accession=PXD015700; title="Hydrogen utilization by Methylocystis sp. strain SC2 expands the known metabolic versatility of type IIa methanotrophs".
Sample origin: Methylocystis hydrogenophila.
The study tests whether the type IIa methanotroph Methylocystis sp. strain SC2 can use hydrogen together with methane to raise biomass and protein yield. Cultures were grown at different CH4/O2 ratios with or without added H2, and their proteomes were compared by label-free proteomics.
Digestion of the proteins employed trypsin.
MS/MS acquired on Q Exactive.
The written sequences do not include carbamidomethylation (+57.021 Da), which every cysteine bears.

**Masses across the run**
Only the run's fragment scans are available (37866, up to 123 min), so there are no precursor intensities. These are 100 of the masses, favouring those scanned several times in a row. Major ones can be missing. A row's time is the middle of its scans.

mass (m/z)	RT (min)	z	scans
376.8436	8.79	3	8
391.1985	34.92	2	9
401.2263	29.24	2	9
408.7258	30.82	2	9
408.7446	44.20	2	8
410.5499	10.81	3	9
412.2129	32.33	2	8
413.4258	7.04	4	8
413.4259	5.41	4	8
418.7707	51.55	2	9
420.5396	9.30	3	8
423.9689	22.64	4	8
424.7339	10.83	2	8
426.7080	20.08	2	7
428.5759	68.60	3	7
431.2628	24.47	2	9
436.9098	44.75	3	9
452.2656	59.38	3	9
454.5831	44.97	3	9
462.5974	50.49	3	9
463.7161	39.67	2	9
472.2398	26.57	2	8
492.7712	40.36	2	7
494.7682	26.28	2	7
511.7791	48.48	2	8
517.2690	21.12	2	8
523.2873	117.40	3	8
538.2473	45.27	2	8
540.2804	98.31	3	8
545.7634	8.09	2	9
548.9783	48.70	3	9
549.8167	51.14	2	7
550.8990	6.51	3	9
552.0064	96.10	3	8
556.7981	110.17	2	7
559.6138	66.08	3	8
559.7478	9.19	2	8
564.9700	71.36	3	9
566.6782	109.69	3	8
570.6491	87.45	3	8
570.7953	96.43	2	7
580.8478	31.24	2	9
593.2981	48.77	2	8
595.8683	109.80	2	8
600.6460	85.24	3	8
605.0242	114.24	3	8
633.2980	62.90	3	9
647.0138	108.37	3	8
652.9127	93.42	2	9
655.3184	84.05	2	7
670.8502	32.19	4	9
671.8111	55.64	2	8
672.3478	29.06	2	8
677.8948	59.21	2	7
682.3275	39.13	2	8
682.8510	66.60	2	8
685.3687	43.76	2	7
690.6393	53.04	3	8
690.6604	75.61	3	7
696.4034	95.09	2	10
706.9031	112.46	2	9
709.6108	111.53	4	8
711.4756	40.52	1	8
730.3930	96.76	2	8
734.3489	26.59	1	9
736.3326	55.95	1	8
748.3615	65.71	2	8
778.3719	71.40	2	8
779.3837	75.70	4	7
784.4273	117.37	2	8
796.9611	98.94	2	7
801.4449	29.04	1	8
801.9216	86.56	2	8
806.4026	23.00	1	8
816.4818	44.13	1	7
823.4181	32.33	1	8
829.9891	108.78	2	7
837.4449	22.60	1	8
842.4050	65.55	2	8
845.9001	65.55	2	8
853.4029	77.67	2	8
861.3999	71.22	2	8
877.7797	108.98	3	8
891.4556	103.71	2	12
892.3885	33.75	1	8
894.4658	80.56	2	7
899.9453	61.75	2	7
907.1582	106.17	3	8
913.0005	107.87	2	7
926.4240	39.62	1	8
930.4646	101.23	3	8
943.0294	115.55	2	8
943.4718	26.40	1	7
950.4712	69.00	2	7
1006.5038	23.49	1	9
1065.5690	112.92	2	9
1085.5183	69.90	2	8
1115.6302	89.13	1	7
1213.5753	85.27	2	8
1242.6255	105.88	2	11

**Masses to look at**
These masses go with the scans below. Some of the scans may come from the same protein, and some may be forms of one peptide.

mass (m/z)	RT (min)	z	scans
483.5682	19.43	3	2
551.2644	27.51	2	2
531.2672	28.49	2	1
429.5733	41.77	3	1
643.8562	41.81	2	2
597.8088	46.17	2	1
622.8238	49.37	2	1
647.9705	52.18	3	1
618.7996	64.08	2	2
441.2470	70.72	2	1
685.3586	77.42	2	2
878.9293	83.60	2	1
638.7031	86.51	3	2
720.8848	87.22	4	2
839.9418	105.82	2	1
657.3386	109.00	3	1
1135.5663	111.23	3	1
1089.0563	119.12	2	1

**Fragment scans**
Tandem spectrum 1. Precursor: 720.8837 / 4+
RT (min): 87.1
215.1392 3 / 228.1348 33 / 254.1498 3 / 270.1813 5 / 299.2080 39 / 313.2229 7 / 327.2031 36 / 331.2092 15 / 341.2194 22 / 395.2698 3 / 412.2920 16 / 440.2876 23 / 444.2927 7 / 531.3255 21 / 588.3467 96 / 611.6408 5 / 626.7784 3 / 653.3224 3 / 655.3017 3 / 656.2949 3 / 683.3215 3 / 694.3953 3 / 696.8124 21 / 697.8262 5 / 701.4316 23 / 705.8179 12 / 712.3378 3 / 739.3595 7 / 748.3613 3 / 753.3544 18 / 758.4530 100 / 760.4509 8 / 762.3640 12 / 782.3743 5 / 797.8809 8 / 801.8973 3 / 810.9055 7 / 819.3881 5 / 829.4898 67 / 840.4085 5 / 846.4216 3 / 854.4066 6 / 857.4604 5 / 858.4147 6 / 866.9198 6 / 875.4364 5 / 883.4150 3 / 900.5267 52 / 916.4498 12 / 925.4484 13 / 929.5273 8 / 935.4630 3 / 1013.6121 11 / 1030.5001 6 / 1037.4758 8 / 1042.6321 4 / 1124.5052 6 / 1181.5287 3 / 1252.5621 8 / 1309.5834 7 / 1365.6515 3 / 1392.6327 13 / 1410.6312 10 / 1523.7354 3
Best hit: no reliable match

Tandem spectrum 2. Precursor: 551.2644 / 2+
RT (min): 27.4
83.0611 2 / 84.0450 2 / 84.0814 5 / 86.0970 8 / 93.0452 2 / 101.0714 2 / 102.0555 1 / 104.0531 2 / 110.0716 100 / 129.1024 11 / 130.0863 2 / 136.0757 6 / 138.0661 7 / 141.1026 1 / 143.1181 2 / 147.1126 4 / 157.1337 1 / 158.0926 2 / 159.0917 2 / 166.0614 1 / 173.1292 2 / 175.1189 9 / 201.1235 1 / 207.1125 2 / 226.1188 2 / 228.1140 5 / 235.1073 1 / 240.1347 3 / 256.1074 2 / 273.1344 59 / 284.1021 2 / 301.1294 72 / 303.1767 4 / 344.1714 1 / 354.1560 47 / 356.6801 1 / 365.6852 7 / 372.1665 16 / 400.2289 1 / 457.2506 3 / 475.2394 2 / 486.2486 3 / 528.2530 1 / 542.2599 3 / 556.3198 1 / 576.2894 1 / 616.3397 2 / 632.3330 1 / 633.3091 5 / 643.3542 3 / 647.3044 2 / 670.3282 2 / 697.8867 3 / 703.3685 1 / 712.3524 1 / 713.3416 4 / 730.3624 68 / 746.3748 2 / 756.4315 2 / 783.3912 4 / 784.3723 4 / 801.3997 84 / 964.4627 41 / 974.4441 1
Best hit: HYAPGTGGWR
Confidence: 99%
Source protein: Rhodanese-like domain-containing protein (EHO51_14260, A0A3G8M7Q5, Methylocystis rosea)
Peak identities:
110.0716 → imm(H)
136.0757 → imm(Y)
158.0926 → y1-NH3
159.0917 → imm(W)
175.1189 → y1
207.1125 → int(YA-CO)
226.1188 → int(APG)
235.1073 → int(YA)
273.1344 → a2
301.1294 → b2
344.1714 → a3
354.1560 → b3-H2O
356.6801 → y7-H2O²⁺
365.6852 → y7²⁺
372.1665 → b3
475.2394 → y4
542.2599 → p-H2O²⁺
576.2894 → y5
633.3091 → y6
712.3524 → y7-H2O
713.3416 → y7-NH3
730.3624 → y7
783.3912 → y8-H2O
784.3723 → y8-NH3
801.3997 → y8
964.4627 → y9

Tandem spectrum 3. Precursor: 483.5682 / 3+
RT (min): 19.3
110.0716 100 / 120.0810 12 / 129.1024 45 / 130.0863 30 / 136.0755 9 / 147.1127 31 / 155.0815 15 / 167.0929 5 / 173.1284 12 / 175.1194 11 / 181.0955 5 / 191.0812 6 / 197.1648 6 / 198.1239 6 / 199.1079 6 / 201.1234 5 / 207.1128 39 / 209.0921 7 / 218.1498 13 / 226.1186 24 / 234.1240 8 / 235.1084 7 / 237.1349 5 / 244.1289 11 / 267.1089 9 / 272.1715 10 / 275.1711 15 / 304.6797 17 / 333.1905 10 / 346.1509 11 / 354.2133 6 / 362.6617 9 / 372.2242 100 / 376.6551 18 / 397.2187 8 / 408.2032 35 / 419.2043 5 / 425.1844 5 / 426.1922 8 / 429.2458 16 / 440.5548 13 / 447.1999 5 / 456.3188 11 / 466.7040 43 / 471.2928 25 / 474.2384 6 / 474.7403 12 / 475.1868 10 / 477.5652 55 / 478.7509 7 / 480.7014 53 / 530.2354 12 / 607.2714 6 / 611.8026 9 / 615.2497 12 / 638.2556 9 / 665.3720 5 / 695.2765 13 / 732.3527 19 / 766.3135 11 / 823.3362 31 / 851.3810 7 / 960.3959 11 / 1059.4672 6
Best hit: EPHEYGAGHVPGAK
Confidence: 99%
Source protein: Rhodanese-like domain-containing protein (EHO51_14260, A0A3G8M7Q5, Methylocystis rosea)
Peak identities:
110.0716 → imm(H)
129.1024 → y1-H2O
130.0863 → y1-NH3
136.0755 → imm(Y)
147.1127 → y1
155.0815 → int(PG)
199.1079 → a2
201.1234 → y2-NH3
209.0921 → b2-H2O
218.1498 → y2
226.1186 → int(PGA)
237.1349 → int(HV)
267.1089 → int(HE)
275.1711 → y3
304.6797 → y6²⁺
333.1905 → y7²⁺
346.1509 → b3-H2O
354.2133 → y4-H2O
372.2242 → y4
397.2187 → y9²⁺
408.2032 → y12³⁺
440.5548 → y13³⁺
471.2928 → y5
477.5652 → p-H2O³⁺
478.7509 → y10²⁺
480.7014 → b9-H2O²⁺
530.2354 → b10-H2O²⁺
607.2714 → b12-H2O²⁺
611.8026 → y12²⁺
638.2556 → b5-H2O
665.3720 → y7
695.2765 → b6-H2O
766.3135 → b7-H2O
823.3362 → b8-H2O
960.3959 → b9-H2O
1059.4672 → b10-H2O

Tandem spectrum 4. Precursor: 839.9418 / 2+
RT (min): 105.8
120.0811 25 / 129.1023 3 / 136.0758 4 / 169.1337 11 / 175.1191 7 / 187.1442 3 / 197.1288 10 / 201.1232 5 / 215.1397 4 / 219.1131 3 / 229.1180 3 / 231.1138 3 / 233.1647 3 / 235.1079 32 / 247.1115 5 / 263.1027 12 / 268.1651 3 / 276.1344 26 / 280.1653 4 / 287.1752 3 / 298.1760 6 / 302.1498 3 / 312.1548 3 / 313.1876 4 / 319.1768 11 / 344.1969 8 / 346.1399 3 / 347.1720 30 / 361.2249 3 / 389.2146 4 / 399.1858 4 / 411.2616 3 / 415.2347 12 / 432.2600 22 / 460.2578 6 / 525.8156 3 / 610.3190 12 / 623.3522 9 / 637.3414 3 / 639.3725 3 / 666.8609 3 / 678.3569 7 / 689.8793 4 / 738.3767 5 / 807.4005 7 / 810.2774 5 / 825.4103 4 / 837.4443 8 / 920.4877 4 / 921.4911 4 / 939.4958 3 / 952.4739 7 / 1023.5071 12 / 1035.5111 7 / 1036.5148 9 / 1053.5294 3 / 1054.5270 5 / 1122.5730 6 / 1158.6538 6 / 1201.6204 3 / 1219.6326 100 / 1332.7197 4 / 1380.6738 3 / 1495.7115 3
Best hit: AGFALPVADVDSFTLR
Confidence: 99%
Source protein: Methyltransferase domain-containing protein (EHO51_07105, A0A3G8M564, Methylocystis rosea)
Peak identities:
120.0811 → imm(F)
169.1337 → int(PV-CO)
175.1191 → y1
187.1442 → int(TL-CO)
197.1288 → int(PV)
215.1397 → int(TL)
219.1131 → int(FA)
235.1079 → int(SF)
268.1651 → int(PVA)
276.1344 → b3
319.1768 → a4
347.1720 → b4
432.2600 → a5
460.2578 → b5
610.3190 → y11²⁺
623.3522 → y5
666.8609 → y12²⁺
738.3767 → y6
837.4443 → y7
952.4739 → y8
1023.5071 → y9
1122.5730 → y10
1201.6204 → y11-H2O
1219.6326 → y11
1332.7197 → y12

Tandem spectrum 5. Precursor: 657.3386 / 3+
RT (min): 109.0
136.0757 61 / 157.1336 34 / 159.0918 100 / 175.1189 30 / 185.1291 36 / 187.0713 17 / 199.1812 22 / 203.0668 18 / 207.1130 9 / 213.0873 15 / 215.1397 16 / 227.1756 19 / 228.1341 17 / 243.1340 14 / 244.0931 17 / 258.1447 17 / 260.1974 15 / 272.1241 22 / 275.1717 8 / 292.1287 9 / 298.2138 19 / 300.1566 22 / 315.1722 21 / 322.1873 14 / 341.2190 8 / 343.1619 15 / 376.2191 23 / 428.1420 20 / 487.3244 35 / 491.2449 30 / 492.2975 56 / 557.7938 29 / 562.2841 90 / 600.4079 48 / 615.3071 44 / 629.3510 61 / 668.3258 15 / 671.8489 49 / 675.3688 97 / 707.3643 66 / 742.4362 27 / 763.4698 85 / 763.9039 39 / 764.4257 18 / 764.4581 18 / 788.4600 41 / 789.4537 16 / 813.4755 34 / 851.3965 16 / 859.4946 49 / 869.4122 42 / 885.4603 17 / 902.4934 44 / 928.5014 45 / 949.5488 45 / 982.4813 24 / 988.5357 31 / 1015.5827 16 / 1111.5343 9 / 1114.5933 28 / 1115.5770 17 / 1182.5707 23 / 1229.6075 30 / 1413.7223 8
Best hit: VGDAPDLSNLEALLADTQK
Confidence: 99%
Source protein: Bifunctional glutamine synthetase adenylyltransferase/adenylyl-removing enzyme (glnE, A0ABX6EHD3, Methylocystis rosea)
Peak identities:
244.0931 → int(GDA)
258.1447 → y2-NH3
272.1241 → b3
275.1717 → y2
298.2138 → int(ALL)
300.1566 → int(LAD)
343.1619 → b4
376.2191 → y3
491.2449 → y4
562.2841 → y5
668.3258 → b7
675.3688 → y6
788.4600 → y7
851.3965 → b9-H2O
859.4946 → y8
869.4122 → b9
982.4813 → b10
988.5357 → y9
1111.5343 → b11
1182.5707 → b12
Further peaks fit a co-eluting peptide: YAGLSQECLWYIGGIIK, 3+, precursor 657.67. Ions: y2 260.1974, b3 292.1287, y5 487.3244, y6 600.4079, y7 763.4698, y8 949.5488

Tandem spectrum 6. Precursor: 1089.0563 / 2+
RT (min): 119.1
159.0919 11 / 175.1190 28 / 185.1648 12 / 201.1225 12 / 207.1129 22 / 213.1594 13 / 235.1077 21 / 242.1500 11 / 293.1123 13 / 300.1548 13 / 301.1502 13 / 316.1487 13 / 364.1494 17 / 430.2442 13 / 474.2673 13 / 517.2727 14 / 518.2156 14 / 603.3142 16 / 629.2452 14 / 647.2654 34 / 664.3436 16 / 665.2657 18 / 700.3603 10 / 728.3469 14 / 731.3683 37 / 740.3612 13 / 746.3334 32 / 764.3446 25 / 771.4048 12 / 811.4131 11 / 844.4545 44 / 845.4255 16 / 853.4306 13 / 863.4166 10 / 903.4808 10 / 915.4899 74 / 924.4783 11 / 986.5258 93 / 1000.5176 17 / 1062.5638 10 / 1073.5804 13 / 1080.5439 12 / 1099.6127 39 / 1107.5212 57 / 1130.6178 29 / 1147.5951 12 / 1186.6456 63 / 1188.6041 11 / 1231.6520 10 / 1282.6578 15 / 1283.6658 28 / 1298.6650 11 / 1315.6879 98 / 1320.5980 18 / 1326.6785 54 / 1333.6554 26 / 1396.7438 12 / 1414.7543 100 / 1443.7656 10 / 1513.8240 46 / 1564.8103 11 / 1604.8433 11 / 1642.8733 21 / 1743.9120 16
Best hit: SFEATQVVESLAALQEAVER
Confidence: 99%
Source protein: Flavoprotein (EHO51_11415, A0A3G8M7X4, Methylocystis rosea)
Peak identities:
175.1190 → y1
201.1225 → int(SL)
207.1129 → a2
235.1077 → b2
242.1500 → int(LQ)
300.1548 → int(EAV)
301.1502 → int(ATQ)
316.1487 → int(VES)
364.1494 → b3
474.2673 → y4
603.3142 → y5
647.2654 → b6-NH3
731.3683 → y6
746.3334 → b7-NH3
844.4545 → y7
915.4899 → y8
986.5258 → y9
1080.5439 → p-NH3²⁺
1099.6127 → y10
1186.6456 → y11
1298.6650 → y12-NH3
1315.6879 → y12
1333.6554 → b13
1396.7438 → y13-H2O
1414.7543 → y13
1513.8240 → y14

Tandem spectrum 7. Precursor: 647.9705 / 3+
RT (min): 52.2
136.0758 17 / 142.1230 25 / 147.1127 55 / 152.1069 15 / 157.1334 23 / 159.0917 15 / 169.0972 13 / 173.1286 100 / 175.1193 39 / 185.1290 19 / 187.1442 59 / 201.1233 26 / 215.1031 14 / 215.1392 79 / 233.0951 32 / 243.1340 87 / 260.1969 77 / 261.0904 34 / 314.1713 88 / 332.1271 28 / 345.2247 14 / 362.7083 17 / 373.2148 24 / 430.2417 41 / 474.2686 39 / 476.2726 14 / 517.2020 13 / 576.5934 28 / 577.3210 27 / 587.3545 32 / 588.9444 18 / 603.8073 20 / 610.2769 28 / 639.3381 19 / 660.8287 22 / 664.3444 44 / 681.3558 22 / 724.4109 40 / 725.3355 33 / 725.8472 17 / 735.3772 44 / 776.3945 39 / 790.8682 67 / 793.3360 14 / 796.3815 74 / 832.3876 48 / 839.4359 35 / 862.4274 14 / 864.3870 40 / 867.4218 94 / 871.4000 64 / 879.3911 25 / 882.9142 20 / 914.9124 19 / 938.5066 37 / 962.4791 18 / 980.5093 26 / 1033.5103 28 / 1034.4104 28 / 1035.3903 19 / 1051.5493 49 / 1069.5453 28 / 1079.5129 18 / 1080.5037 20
Best hit: not identified

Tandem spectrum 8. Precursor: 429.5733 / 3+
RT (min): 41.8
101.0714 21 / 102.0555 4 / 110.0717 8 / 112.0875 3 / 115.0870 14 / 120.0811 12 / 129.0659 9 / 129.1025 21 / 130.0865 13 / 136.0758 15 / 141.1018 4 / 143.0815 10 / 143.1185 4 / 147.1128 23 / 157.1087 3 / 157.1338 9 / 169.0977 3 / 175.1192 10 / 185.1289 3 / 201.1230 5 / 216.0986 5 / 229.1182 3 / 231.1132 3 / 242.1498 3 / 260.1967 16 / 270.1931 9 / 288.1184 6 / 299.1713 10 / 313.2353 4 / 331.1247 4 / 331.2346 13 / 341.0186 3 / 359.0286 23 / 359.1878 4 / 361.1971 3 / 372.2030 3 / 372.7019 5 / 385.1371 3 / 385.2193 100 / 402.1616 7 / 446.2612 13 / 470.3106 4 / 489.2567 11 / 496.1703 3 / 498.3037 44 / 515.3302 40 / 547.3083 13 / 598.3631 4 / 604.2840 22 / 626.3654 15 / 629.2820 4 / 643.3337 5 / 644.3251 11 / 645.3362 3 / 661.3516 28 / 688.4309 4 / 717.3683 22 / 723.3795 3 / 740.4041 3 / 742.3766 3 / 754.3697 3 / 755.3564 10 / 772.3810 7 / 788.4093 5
Best hit: RIDLQNTDALK
Confidence: 99%
Source protein: Flavoprotein (EHO51_11415, A0A3G8M7X4, Methylocystis rosea)
Peak identities:
101.0714 → imm(Q)
112.0875 → imm(R-NH3)
129.1025 → y1-H2O
130.0865 → y1-NH3
147.1128 → y1
157.1338 → int(AL-CO)
185.1289 → int(AL)
201.1230 → int(ID-CO)
216.0986 → int(NT)
229.1182 → int(ID)
242.1498 → int(LQ)
260.1967 → y2
270.1931 → b2
288.1184 → int(TDA)
331.1247 → int(NTD)
331.2346 → y3
385.2193 → b3
402.1616 → int(NTDA)
446.2612 → y4
470.3106 → a4
498.3037 → b4
547.3083 → y5
598.3631 → a5
626.3654 → b5
644.3251 → y6-NH3
661.3516 → y6
723.3795 → b6-NH3
740.4041 → b6
772.3810 → y7-NH3

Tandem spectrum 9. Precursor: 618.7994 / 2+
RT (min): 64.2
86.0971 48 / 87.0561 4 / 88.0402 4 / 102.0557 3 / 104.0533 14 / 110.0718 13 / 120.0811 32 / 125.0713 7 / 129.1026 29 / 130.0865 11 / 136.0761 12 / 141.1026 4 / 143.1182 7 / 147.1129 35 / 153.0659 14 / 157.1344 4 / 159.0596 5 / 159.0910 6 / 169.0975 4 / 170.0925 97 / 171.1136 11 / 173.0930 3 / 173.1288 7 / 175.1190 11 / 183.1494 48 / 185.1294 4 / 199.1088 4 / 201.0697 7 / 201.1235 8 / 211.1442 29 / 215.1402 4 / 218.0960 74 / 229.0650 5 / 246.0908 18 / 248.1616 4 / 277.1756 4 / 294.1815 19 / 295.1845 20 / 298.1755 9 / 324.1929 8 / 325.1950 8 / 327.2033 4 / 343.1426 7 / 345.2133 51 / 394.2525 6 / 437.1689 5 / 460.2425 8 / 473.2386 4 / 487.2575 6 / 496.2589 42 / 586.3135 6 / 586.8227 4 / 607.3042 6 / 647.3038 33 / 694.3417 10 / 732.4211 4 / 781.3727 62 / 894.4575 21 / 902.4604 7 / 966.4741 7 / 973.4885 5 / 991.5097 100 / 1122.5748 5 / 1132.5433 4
Best hit: NMPLSSFDPTK
Confidence: 99%
Source protein: Rhodanese-like domain-containing protein (EHO51_14260, A0A3G8M7Q5, Methylocystis rosea)
Peak identities:
86.0971 → imm(L/I)
87.0561 → a1
88.0402 → imm(D)
104.0533 → imm(M)
120.0811 → imm(F)
129.1026 → y1-H2O
130.0865 → y1-NH3
147.1129 → y1
171.1136 → int(PT-CO)
173.1288 → int(LS-CO)
183.1494 → int(PL-CO)
199.1088 → int(PT)
201.1235 → int(LS)
211.1442 → int(PL)
218.0960 → a2
229.0650 → b2-NH3
246.0908 → b2
248.1616 → y2
298.1755 → int(PLS)
327.2033 → y3-H2O
343.1426 → b3
345.2133 → y3
437.1689 → int(SSFD)
460.2425 → y4
487.2575 → y9-H2O²⁺
496.2589 → y9²⁺
607.3042 → y5
647.3038 → int(PLSSFD)
694.3417 → y6
781.3727 → y7
894.4575 → y8
991.5097 → y9

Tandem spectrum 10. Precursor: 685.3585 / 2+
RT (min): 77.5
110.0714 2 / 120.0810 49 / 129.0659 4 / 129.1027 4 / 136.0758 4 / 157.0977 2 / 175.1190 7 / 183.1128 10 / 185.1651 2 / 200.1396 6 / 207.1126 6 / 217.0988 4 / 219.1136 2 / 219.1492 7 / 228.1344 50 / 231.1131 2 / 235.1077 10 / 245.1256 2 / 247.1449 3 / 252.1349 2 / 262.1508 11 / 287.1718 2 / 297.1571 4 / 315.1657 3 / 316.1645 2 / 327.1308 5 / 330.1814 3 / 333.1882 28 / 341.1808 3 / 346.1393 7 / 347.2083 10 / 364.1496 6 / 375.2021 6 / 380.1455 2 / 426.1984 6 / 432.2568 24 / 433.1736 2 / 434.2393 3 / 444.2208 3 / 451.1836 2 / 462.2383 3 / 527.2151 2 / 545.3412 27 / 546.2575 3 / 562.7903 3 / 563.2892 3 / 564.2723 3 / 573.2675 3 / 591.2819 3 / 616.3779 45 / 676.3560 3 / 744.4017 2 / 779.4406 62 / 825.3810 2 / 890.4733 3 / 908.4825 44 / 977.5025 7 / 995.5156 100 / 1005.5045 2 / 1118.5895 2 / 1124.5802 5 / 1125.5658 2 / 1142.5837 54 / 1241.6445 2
Best hit: AGVFSEYALVASR
Confidence: 99%
Source protein: Uncharacterized protein (F7D13_11670, A0ABX6EIM1, Methylocystis rosea)
Peak identities:
120.0810 → imm(F)
129.0659 → b2
129.1027 → int(GV-CO)
136.0758 → imm(Y)
157.0977 → int(GV)
175.1190 → y1
200.1396 → a3
207.1126 → int(FS-CO)
217.0988 → int(FS-H2O)
219.1492 → int(VF-CO)
228.1344 → b3
235.1077 → int(FS)
245.1256 → y2-NH3
247.1449 → int(VF)
262.1508 → y2
316.1645 → y3-NH3
333.1882 → y3
346.1393 → int(FSE-H2O)
347.2083 → a4
364.1496 → int(FSE)
375.2021 → b4
380.1455 → int(SEY)
432.2568 → y4
434.2393 → a5
444.2208 → b5-H2O
451.1836 → int(SEYA)
462.2383 → b5
527.2151 → int(FSEY)
545.3412 → y5
562.7903 → y10-H2O²⁺
563.2892 → y10-H2O²⁺ M+1
573.2675 → b6-H2O
591.2819 → b6
616.3779 → y6
676.3560 → p-H2O²⁺
779.4406 → y7
825.3810 → b8
890.4733 → y8-H2O
908.4825 → y8
977.5025 → y9-H2O
995.5156 → y9
1124.5802 → y10-H2O
1125.5658 → y10-NH3
1142.5837 → y10
1241.6445 → y11

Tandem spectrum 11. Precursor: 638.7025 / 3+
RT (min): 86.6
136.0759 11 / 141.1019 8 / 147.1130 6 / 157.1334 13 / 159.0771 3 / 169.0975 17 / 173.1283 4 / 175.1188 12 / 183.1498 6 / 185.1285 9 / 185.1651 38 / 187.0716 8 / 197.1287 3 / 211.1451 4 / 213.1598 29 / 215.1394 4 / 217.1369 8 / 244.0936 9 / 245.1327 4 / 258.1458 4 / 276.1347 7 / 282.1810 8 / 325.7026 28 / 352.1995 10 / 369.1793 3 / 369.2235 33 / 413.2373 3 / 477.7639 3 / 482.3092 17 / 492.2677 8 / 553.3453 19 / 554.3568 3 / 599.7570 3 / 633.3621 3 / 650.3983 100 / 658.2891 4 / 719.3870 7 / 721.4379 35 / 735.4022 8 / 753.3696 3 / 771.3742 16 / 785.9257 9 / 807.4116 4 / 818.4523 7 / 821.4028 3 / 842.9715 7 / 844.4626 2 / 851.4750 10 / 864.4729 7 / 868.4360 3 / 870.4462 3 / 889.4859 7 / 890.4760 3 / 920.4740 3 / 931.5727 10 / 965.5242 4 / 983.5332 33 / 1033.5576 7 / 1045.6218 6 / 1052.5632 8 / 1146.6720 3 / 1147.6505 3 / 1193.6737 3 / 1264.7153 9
Best hit: not identified

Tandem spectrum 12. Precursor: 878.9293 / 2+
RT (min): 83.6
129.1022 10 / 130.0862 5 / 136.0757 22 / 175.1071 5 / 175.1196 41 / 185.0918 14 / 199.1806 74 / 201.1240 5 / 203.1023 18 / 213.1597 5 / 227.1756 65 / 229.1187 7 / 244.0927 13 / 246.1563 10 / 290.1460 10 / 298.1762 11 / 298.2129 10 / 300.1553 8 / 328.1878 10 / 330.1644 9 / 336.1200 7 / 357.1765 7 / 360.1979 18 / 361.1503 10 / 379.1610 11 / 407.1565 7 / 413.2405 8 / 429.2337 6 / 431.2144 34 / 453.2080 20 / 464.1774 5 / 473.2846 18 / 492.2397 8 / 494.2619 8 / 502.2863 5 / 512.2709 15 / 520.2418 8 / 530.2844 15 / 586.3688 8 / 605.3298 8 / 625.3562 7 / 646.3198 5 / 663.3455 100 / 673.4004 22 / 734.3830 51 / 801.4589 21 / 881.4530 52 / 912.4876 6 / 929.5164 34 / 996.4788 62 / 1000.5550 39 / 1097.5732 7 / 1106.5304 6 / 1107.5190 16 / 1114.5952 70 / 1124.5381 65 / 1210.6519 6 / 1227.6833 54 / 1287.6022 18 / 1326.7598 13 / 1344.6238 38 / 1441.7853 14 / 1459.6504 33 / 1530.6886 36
Best hit: unassigned

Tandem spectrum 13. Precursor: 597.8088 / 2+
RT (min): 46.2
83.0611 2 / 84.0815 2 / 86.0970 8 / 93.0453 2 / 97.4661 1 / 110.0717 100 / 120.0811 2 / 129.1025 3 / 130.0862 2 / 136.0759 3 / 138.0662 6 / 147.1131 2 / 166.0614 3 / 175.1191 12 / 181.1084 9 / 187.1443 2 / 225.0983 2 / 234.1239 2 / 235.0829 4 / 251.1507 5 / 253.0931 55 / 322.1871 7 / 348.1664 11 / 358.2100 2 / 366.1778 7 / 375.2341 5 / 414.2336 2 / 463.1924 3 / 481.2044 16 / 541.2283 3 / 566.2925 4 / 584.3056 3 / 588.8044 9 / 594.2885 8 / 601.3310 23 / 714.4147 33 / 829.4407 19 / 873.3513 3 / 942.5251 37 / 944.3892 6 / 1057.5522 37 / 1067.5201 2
Best hit: HDLDLPETVR
Confidence: 99%
Source protein: Flavoprotein (EHO51_11415, A0A3G8M7X4, Methylocystis rosea)
Peak identities:
86.0970 → imm(L/I)
110.0717 → imm(H)
175.1191 → y1
225.0983 → a2
235.0829 → b2-H2O
253.0931 → b2
348.1664 → b3-H2O
358.2100 → y3-NH3
366.1778 → b3
375.2341 → y3
463.1924 → b4-H2O
481.2044 → b4
566.2925 → a5
584.3056 → y5-NH3
588.8044 → p-H2O²⁺
594.2885 → b5
601.3310 → y5
714.4147 → y6
829.4407 → y7
942.5251 → y8
1057.5522 → y9

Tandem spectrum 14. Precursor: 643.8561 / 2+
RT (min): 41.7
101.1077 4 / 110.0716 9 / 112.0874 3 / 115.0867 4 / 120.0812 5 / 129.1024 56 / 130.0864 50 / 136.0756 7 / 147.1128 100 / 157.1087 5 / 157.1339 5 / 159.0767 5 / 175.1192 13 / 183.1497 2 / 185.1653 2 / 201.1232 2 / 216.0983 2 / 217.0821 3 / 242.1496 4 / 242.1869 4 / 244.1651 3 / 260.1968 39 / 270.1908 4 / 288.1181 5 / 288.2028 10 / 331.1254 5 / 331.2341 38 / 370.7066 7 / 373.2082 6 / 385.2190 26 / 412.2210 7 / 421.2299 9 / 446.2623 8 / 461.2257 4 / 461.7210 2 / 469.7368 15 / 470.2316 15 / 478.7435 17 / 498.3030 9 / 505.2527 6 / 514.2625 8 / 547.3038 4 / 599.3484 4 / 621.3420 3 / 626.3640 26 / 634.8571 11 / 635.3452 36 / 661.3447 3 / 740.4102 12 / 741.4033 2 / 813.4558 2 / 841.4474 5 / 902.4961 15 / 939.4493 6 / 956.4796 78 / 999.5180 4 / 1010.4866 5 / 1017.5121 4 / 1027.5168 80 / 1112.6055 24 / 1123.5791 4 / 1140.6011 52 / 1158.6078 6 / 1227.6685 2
The same neutral mass as scan 8, at another charge and at about the same time. The peaks in common include that scan's b4, b5, b6, y1, y2, y3, y4 and y5.
Best hit: RIDLQNTDALK
Confidence: 99%
Source protein: Flavoprotein (EHO51_11415, A0A3G8M7X4, Methylocystis rosea)
Peak identities:
101.1077 → imm(K)
112.0874 → imm(R-NH3)
129.1024 → y1-H2O
130.0864 → y1-NH3
147.1128 → y1
216.0983 → int(NT)
217.0821 → int(TD)
242.1496 → int(LQ)
242.1869 → y2-H2O
260.1968 → y2
270.1908 → b2
288.1181 → int(TDA)
331.1254 → int(NTD)
331.2341 → y3
370.7066 → b6²⁺
385.2190 → b3
412.2210 → b7-H2O²⁺
421.2299 → b7²⁺
446.2623 → y4
469.7368 → b8-H2O²⁺
470.2316 → b8-NH3²⁺
478.7435 → b8²⁺
498.3030 → b4
505.2527 → b9-H2O²⁺
514.2625 → b9²⁺
547.3038 → y5
626.3640 → b5
634.8571 → p-H2O²⁺
635.3452 → p-NH3²⁺
740.4102 → b6
813.4558 → a7
841.4474 → b7
902.4961 → y8
939.4493 → b8-NH3
956.4796 → b8
999.5180 → y9-H2O
1010.4866 → b9-NH3
1017.5121 → y9
1027.5168 → b9
1112.6055 → a10
1123.5791 → b10-NH3
1140.6011 → b10

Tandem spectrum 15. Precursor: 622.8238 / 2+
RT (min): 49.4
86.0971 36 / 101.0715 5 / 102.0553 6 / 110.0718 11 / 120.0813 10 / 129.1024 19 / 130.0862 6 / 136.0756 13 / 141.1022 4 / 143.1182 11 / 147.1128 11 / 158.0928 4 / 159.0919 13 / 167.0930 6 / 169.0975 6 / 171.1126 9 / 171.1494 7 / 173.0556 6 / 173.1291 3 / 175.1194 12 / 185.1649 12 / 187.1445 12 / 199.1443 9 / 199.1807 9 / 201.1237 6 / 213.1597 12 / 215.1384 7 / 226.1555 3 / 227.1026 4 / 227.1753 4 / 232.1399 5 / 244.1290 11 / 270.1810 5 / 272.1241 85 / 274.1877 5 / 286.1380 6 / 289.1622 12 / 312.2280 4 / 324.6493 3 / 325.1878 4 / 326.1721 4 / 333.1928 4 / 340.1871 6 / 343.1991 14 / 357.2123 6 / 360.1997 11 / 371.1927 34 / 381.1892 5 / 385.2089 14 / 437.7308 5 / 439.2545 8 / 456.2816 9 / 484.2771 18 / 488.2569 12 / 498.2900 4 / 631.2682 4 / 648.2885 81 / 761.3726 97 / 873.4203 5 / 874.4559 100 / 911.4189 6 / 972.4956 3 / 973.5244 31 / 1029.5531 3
Best hit: GDVVLICQAGGR
Confidence: 99%
Source protein: Rhodanese-like domain-containing protein (EHO51_14260, A0A3G8M7Q5, Methylocystis rosea)
Peak identities:
86.0971 → imm(L/I)
101.0715 → imm(Q)
158.0928 → y1-NH3
171.1494 → int(VV-CO)
173.0556 → b2
175.1194 → y1
185.1649 → int(VL-CO)
199.1443 → int(VV)
199.1807 → int(LI-CO)
213.1597 → int(VL)
227.1753 → int(LI)
232.1399 → y2
244.1290 → a3
272.1241 → b3
289.1622 → y3
312.2280 → int(VVL)
324.6493 → y6²⁺
343.1991 → a4
360.1997 → y4
371.1927 → b4
381.1892 → y7²⁺
437.7308 → y8²⁺
456.2816 → a5
484.2771 → b5
488.2569 → y5
631.2682 → y6-NH3
648.2885 → y6
761.3726 → y7
874.4559 → y8
973.5244 → y9

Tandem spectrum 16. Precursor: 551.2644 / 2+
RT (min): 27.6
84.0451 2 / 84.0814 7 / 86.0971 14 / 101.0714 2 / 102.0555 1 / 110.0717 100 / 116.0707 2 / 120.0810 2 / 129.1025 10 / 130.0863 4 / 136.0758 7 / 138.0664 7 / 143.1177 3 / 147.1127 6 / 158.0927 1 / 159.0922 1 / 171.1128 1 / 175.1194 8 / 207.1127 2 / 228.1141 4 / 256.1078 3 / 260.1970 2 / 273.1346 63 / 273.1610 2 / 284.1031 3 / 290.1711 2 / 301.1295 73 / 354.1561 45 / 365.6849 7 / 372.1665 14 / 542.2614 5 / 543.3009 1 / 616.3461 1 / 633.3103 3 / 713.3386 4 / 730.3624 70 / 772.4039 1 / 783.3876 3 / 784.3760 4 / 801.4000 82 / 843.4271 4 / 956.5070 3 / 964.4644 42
The same precursor as scan 2 and at about the same time. The peaks in common include scan 2's b2, b3, y1, y6, y7, y7²⁺, y8 and y9.
Best hit: HYAPGTGGWR
Confidence: 99%
Source protein: Rhodanese-like domain-containing protein (EHO51_14260, A0A3G8M7Q5, Methylocystis rosea)
Peak identities:
110.0717 → imm(H)
136.0758 → imm(Y)
158.0927 → y1-NH3
159.0922 → imm(W)
175.1194 → y1
273.1346 → a2
301.1295 → b2
354.1561 → b3-H2O
365.6849 → y7²⁺
372.1665 → b3
542.2614 → p-H2O²⁺
633.3103 → y6
713.3386 → y7-NH3
730.3624 → y7
783.3876 → y8-H2O
784.3760 → y8-NH3
801.4000 → y8
964.4644 → y9

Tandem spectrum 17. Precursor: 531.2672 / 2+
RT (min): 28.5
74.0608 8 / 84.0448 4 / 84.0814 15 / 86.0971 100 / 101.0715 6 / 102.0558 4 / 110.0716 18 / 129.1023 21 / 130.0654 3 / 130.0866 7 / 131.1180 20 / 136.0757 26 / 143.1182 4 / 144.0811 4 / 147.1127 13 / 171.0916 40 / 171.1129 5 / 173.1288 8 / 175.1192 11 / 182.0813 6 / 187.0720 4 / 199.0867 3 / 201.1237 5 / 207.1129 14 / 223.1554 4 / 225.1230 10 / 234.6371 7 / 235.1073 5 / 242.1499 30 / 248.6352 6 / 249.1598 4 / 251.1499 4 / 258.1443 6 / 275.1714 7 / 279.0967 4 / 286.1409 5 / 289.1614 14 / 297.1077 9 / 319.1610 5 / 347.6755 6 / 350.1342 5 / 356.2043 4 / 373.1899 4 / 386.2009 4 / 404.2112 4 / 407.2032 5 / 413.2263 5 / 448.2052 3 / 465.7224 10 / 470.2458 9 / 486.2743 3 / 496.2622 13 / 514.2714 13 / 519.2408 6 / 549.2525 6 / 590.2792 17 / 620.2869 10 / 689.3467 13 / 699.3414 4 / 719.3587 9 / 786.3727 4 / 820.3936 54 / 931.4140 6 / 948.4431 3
Best hit: IQMVADEQK
Confidence: 99%
Source protein: Bifunctional glutamine synthetase adenylyltransferase/adenylyl-removing enzyme (glnE, A0ABX6EHD3, Methylocystis rosea)
Peak identities:
84.0448 → imm(E-H2O)
84.0814 → imm(K-NH3)
86.0971 → imm(L/I)
101.0715 → imm(Q)
102.0558 → imm(E)
129.1023 → y1-H2O
130.0866 → y1-NH3
143.1182 → int(VA-CO)
147.1127 → y1
171.1129 → int(VA)
187.0720 → int(AD)
225.1230 → b2-NH3
242.1499 → b2
258.1443 → y2-NH3
275.1714 → y2
286.1409 → int(VAD)
373.1899 → b3
386.2009 → y3-H2O
404.2112 → y3
465.7224 → y8-H2O²⁺
519.2408 → y4
590.2792 → y5
689.3467 → y6
820.3936 → y7
931.4140 → y8-NH3
948.4431 → y8

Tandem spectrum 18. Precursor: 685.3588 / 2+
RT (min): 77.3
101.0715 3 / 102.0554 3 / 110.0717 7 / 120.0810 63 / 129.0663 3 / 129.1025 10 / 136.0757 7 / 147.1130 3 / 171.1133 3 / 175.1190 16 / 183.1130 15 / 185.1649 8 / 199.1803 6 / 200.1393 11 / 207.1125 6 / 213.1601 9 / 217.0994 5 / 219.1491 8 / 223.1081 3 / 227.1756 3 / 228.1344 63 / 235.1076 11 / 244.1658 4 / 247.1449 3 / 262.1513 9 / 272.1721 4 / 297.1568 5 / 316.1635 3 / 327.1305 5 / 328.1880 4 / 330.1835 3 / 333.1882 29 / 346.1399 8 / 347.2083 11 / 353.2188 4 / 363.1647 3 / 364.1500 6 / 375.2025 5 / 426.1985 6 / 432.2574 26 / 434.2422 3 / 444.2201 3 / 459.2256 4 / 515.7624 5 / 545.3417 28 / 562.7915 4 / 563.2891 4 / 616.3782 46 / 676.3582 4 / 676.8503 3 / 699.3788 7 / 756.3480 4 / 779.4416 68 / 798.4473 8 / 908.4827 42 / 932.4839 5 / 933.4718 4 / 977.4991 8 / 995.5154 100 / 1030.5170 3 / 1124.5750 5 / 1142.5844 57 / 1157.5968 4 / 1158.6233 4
Same precursor as scan 10 and at about the same time. Shared peaks include scan 10's y3, y4, y5, y6, y7, y8, y9 and y10.
Best hit: AGVFSEYALVASR
Confidence: 99%
Source protein: Uncharacterized protein (F7D13_11670, A0ABX6EIM1, Methylocystis rosea)
Peak identities:
101.0715 → a2
102.0554 → imm(E)
120.0810 → imm(F)
129.0663 → b2
136.0757 → imm(Y)
171.1133 → int(VA)
175.1190 → y1
185.1649 → int(LV-CO)
200.1393 → a3
207.1125 → int(FS-CO)
213.1601 → int(LV)
217.0994 → int(FS-H2O)
219.1491 → int(VF-CO)
228.1344 → b3
235.1076 → int(FS)
247.1449 → int(VF)
262.1513 → y2
316.1635 → y3-NH3
333.1882 → y3
346.1399 → int(FSE-H2O)
347.2083 → a4
364.1500 → int(FSE)
375.2025 → b4
432.2574 → y4
444.2201 → b5-H2O
545.3417 → y5
562.7915 → y10-H2O²⁺
563.2891 → y10-H2O²⁺ M+1
616.3782 → y6
676.3582 → p-H2O²⁺
676.8503 → p-NH3²⁺
779.4416 → y7
908.4827 → y8
977.4991 → y9-H2O
995.5154 → y9
1124.5750 → y10-H2O
1142.5844 → y10

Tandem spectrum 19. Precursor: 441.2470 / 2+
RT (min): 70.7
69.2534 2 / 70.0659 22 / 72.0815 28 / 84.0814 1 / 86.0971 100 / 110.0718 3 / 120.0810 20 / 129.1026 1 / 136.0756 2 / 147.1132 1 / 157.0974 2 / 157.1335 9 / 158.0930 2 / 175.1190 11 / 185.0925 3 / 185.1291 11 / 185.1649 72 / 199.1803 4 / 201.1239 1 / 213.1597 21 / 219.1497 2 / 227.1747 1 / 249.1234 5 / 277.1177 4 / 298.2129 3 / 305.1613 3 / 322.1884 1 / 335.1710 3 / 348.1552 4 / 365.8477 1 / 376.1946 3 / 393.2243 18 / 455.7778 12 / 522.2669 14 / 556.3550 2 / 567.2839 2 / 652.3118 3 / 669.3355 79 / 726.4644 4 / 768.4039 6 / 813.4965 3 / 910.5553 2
Best hit: none found

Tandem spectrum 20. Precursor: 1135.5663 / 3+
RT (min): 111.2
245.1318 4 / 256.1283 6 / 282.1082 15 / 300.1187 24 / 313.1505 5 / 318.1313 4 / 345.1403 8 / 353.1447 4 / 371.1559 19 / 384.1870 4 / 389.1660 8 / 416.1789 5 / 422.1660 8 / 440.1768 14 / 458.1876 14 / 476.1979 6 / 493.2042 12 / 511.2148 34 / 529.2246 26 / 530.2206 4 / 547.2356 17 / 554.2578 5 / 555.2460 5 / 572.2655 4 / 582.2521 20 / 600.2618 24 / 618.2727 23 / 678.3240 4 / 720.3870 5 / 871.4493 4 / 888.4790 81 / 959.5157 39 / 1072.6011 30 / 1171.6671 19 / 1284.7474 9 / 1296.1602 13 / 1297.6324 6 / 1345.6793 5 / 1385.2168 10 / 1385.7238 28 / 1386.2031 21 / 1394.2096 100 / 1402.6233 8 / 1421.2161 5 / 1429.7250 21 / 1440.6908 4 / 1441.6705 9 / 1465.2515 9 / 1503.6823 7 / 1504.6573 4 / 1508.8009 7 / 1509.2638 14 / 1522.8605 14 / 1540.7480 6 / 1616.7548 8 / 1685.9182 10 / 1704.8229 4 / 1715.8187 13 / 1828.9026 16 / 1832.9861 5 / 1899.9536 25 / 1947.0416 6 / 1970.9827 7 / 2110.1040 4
Best hit: DTTASAAPVGNFYYNFYHTLVLAPATSNTVAK
Confidence: 99%
Source protein: Flavoprotein (EHO51_11415, A0A3G8M7X4, Methylocystis rosea)
Peak identities:
300.1187 → b3-H2O
318.1313 → b3
371.1559 → b4-H2O
389.1660 → b4
458.1876 → b5-H2O
476.1979 → b5
529.2246 → b6-H2O
547.2356 → b6
572.2655 → int(PATSNT)
600.2618 → b7-H2O
618.2727 → b7
678.3240 → int(PVGNFY)
720.3870 → y7
871.4493 → y9-NH3
888.4790 → y9
959.5157 → y10
1072.6011 → y11
1171.6671 → y12
1284.7474 → y13
1296.1602 → y23²⁺
1345.6793 → y24²⁺
1385.2168 → y25-H2O²⁺
1385.7238 → y25-H2O²⁺ M+1
1394.2096 → y25²⁺
1421.2161 → y26-NH3²⁺
1429.7250 → y26²⁺
1465.2515 → y27²⁺
1522.8605 → y15
1685.9182 → y16
1832.9861 → y17
1947.0416 → y18
2110.1040 → y19

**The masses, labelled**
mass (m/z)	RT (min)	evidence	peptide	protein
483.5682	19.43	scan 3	EPHEYGAGHVPGAK	Rhodanese-like domain-containing protein (A0A3G8M7Q5)
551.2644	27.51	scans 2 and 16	HYAPGTGGWR	Rhodanese-like domain-containing protein (A0A3G8M7Q5)
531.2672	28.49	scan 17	IQMVADEQK	glnE
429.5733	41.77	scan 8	RIDLQNTDALK	Flavoprotein (A0A3G8M7X4)
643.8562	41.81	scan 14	RIDLQNTDALK	Flavoprotein (A0A3G8M7X4)
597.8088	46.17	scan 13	HDLDLPETVR	Flavoprotein (A0A3G8M7X4)
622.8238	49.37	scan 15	GDVVLICQAGGR	Rhodanese-like domain-containing protein (A0A3G8M7Q5)
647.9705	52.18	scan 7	unknown	-
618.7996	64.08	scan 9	NMPLSSFDPTK	Rhodanese-like domain-containing protein (A0A3G8M7Q5)
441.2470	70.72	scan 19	unknown	-
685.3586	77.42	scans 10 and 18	AGVFSEYALVASR	Uncharacterized protein (A0ABX6EIM1)
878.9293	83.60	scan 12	unknown	-
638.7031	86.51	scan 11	unknown	-
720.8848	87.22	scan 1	unknown	-
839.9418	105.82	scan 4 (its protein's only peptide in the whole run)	AGFALPVADVDSFTLR	Methyltransferase domain-containing protein (A0A3G8M564) (rests on one peptide)
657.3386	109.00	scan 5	VGDAPDLSNLEALLADTQK	glnE
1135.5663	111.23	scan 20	DTTASAAPVGNFYYNFYHTLVLAPATSNTVAK	Flavoprotein (A0A3G8M7X4)
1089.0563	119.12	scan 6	SFEATQVVESLAALQEAVER	Flavoprotein (A0A3G8M7X4)

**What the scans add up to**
- Scans 2, 3, 9, 15 and 16: 4 peptides of Rhodanese-like domain-containing protein (EHO51_14260, A0A3G8M7Q5, Methylocystis rosea). These scans cover residues 40-64, 68-79 and 97-106 of its 113 residues.
- Scans 5 and 17: 2 peptides of Bifunctional glutamine synthetase adenylyltransferase/adenylyl-removing enzyme (glnE, A0ABX6EHD3, Methylocystis rosea). These scans cover residues 408-416 and 947-965 of its 985 residues.
- Scans 6, 8, 13, 14 and 20: 4 peptides of Flavoprotein (EHO51_11415, A0A3G8M7X4, Methylocystis rosea). These scans cover residues 52-61, 65-96 and 146-176 of its 185 residues.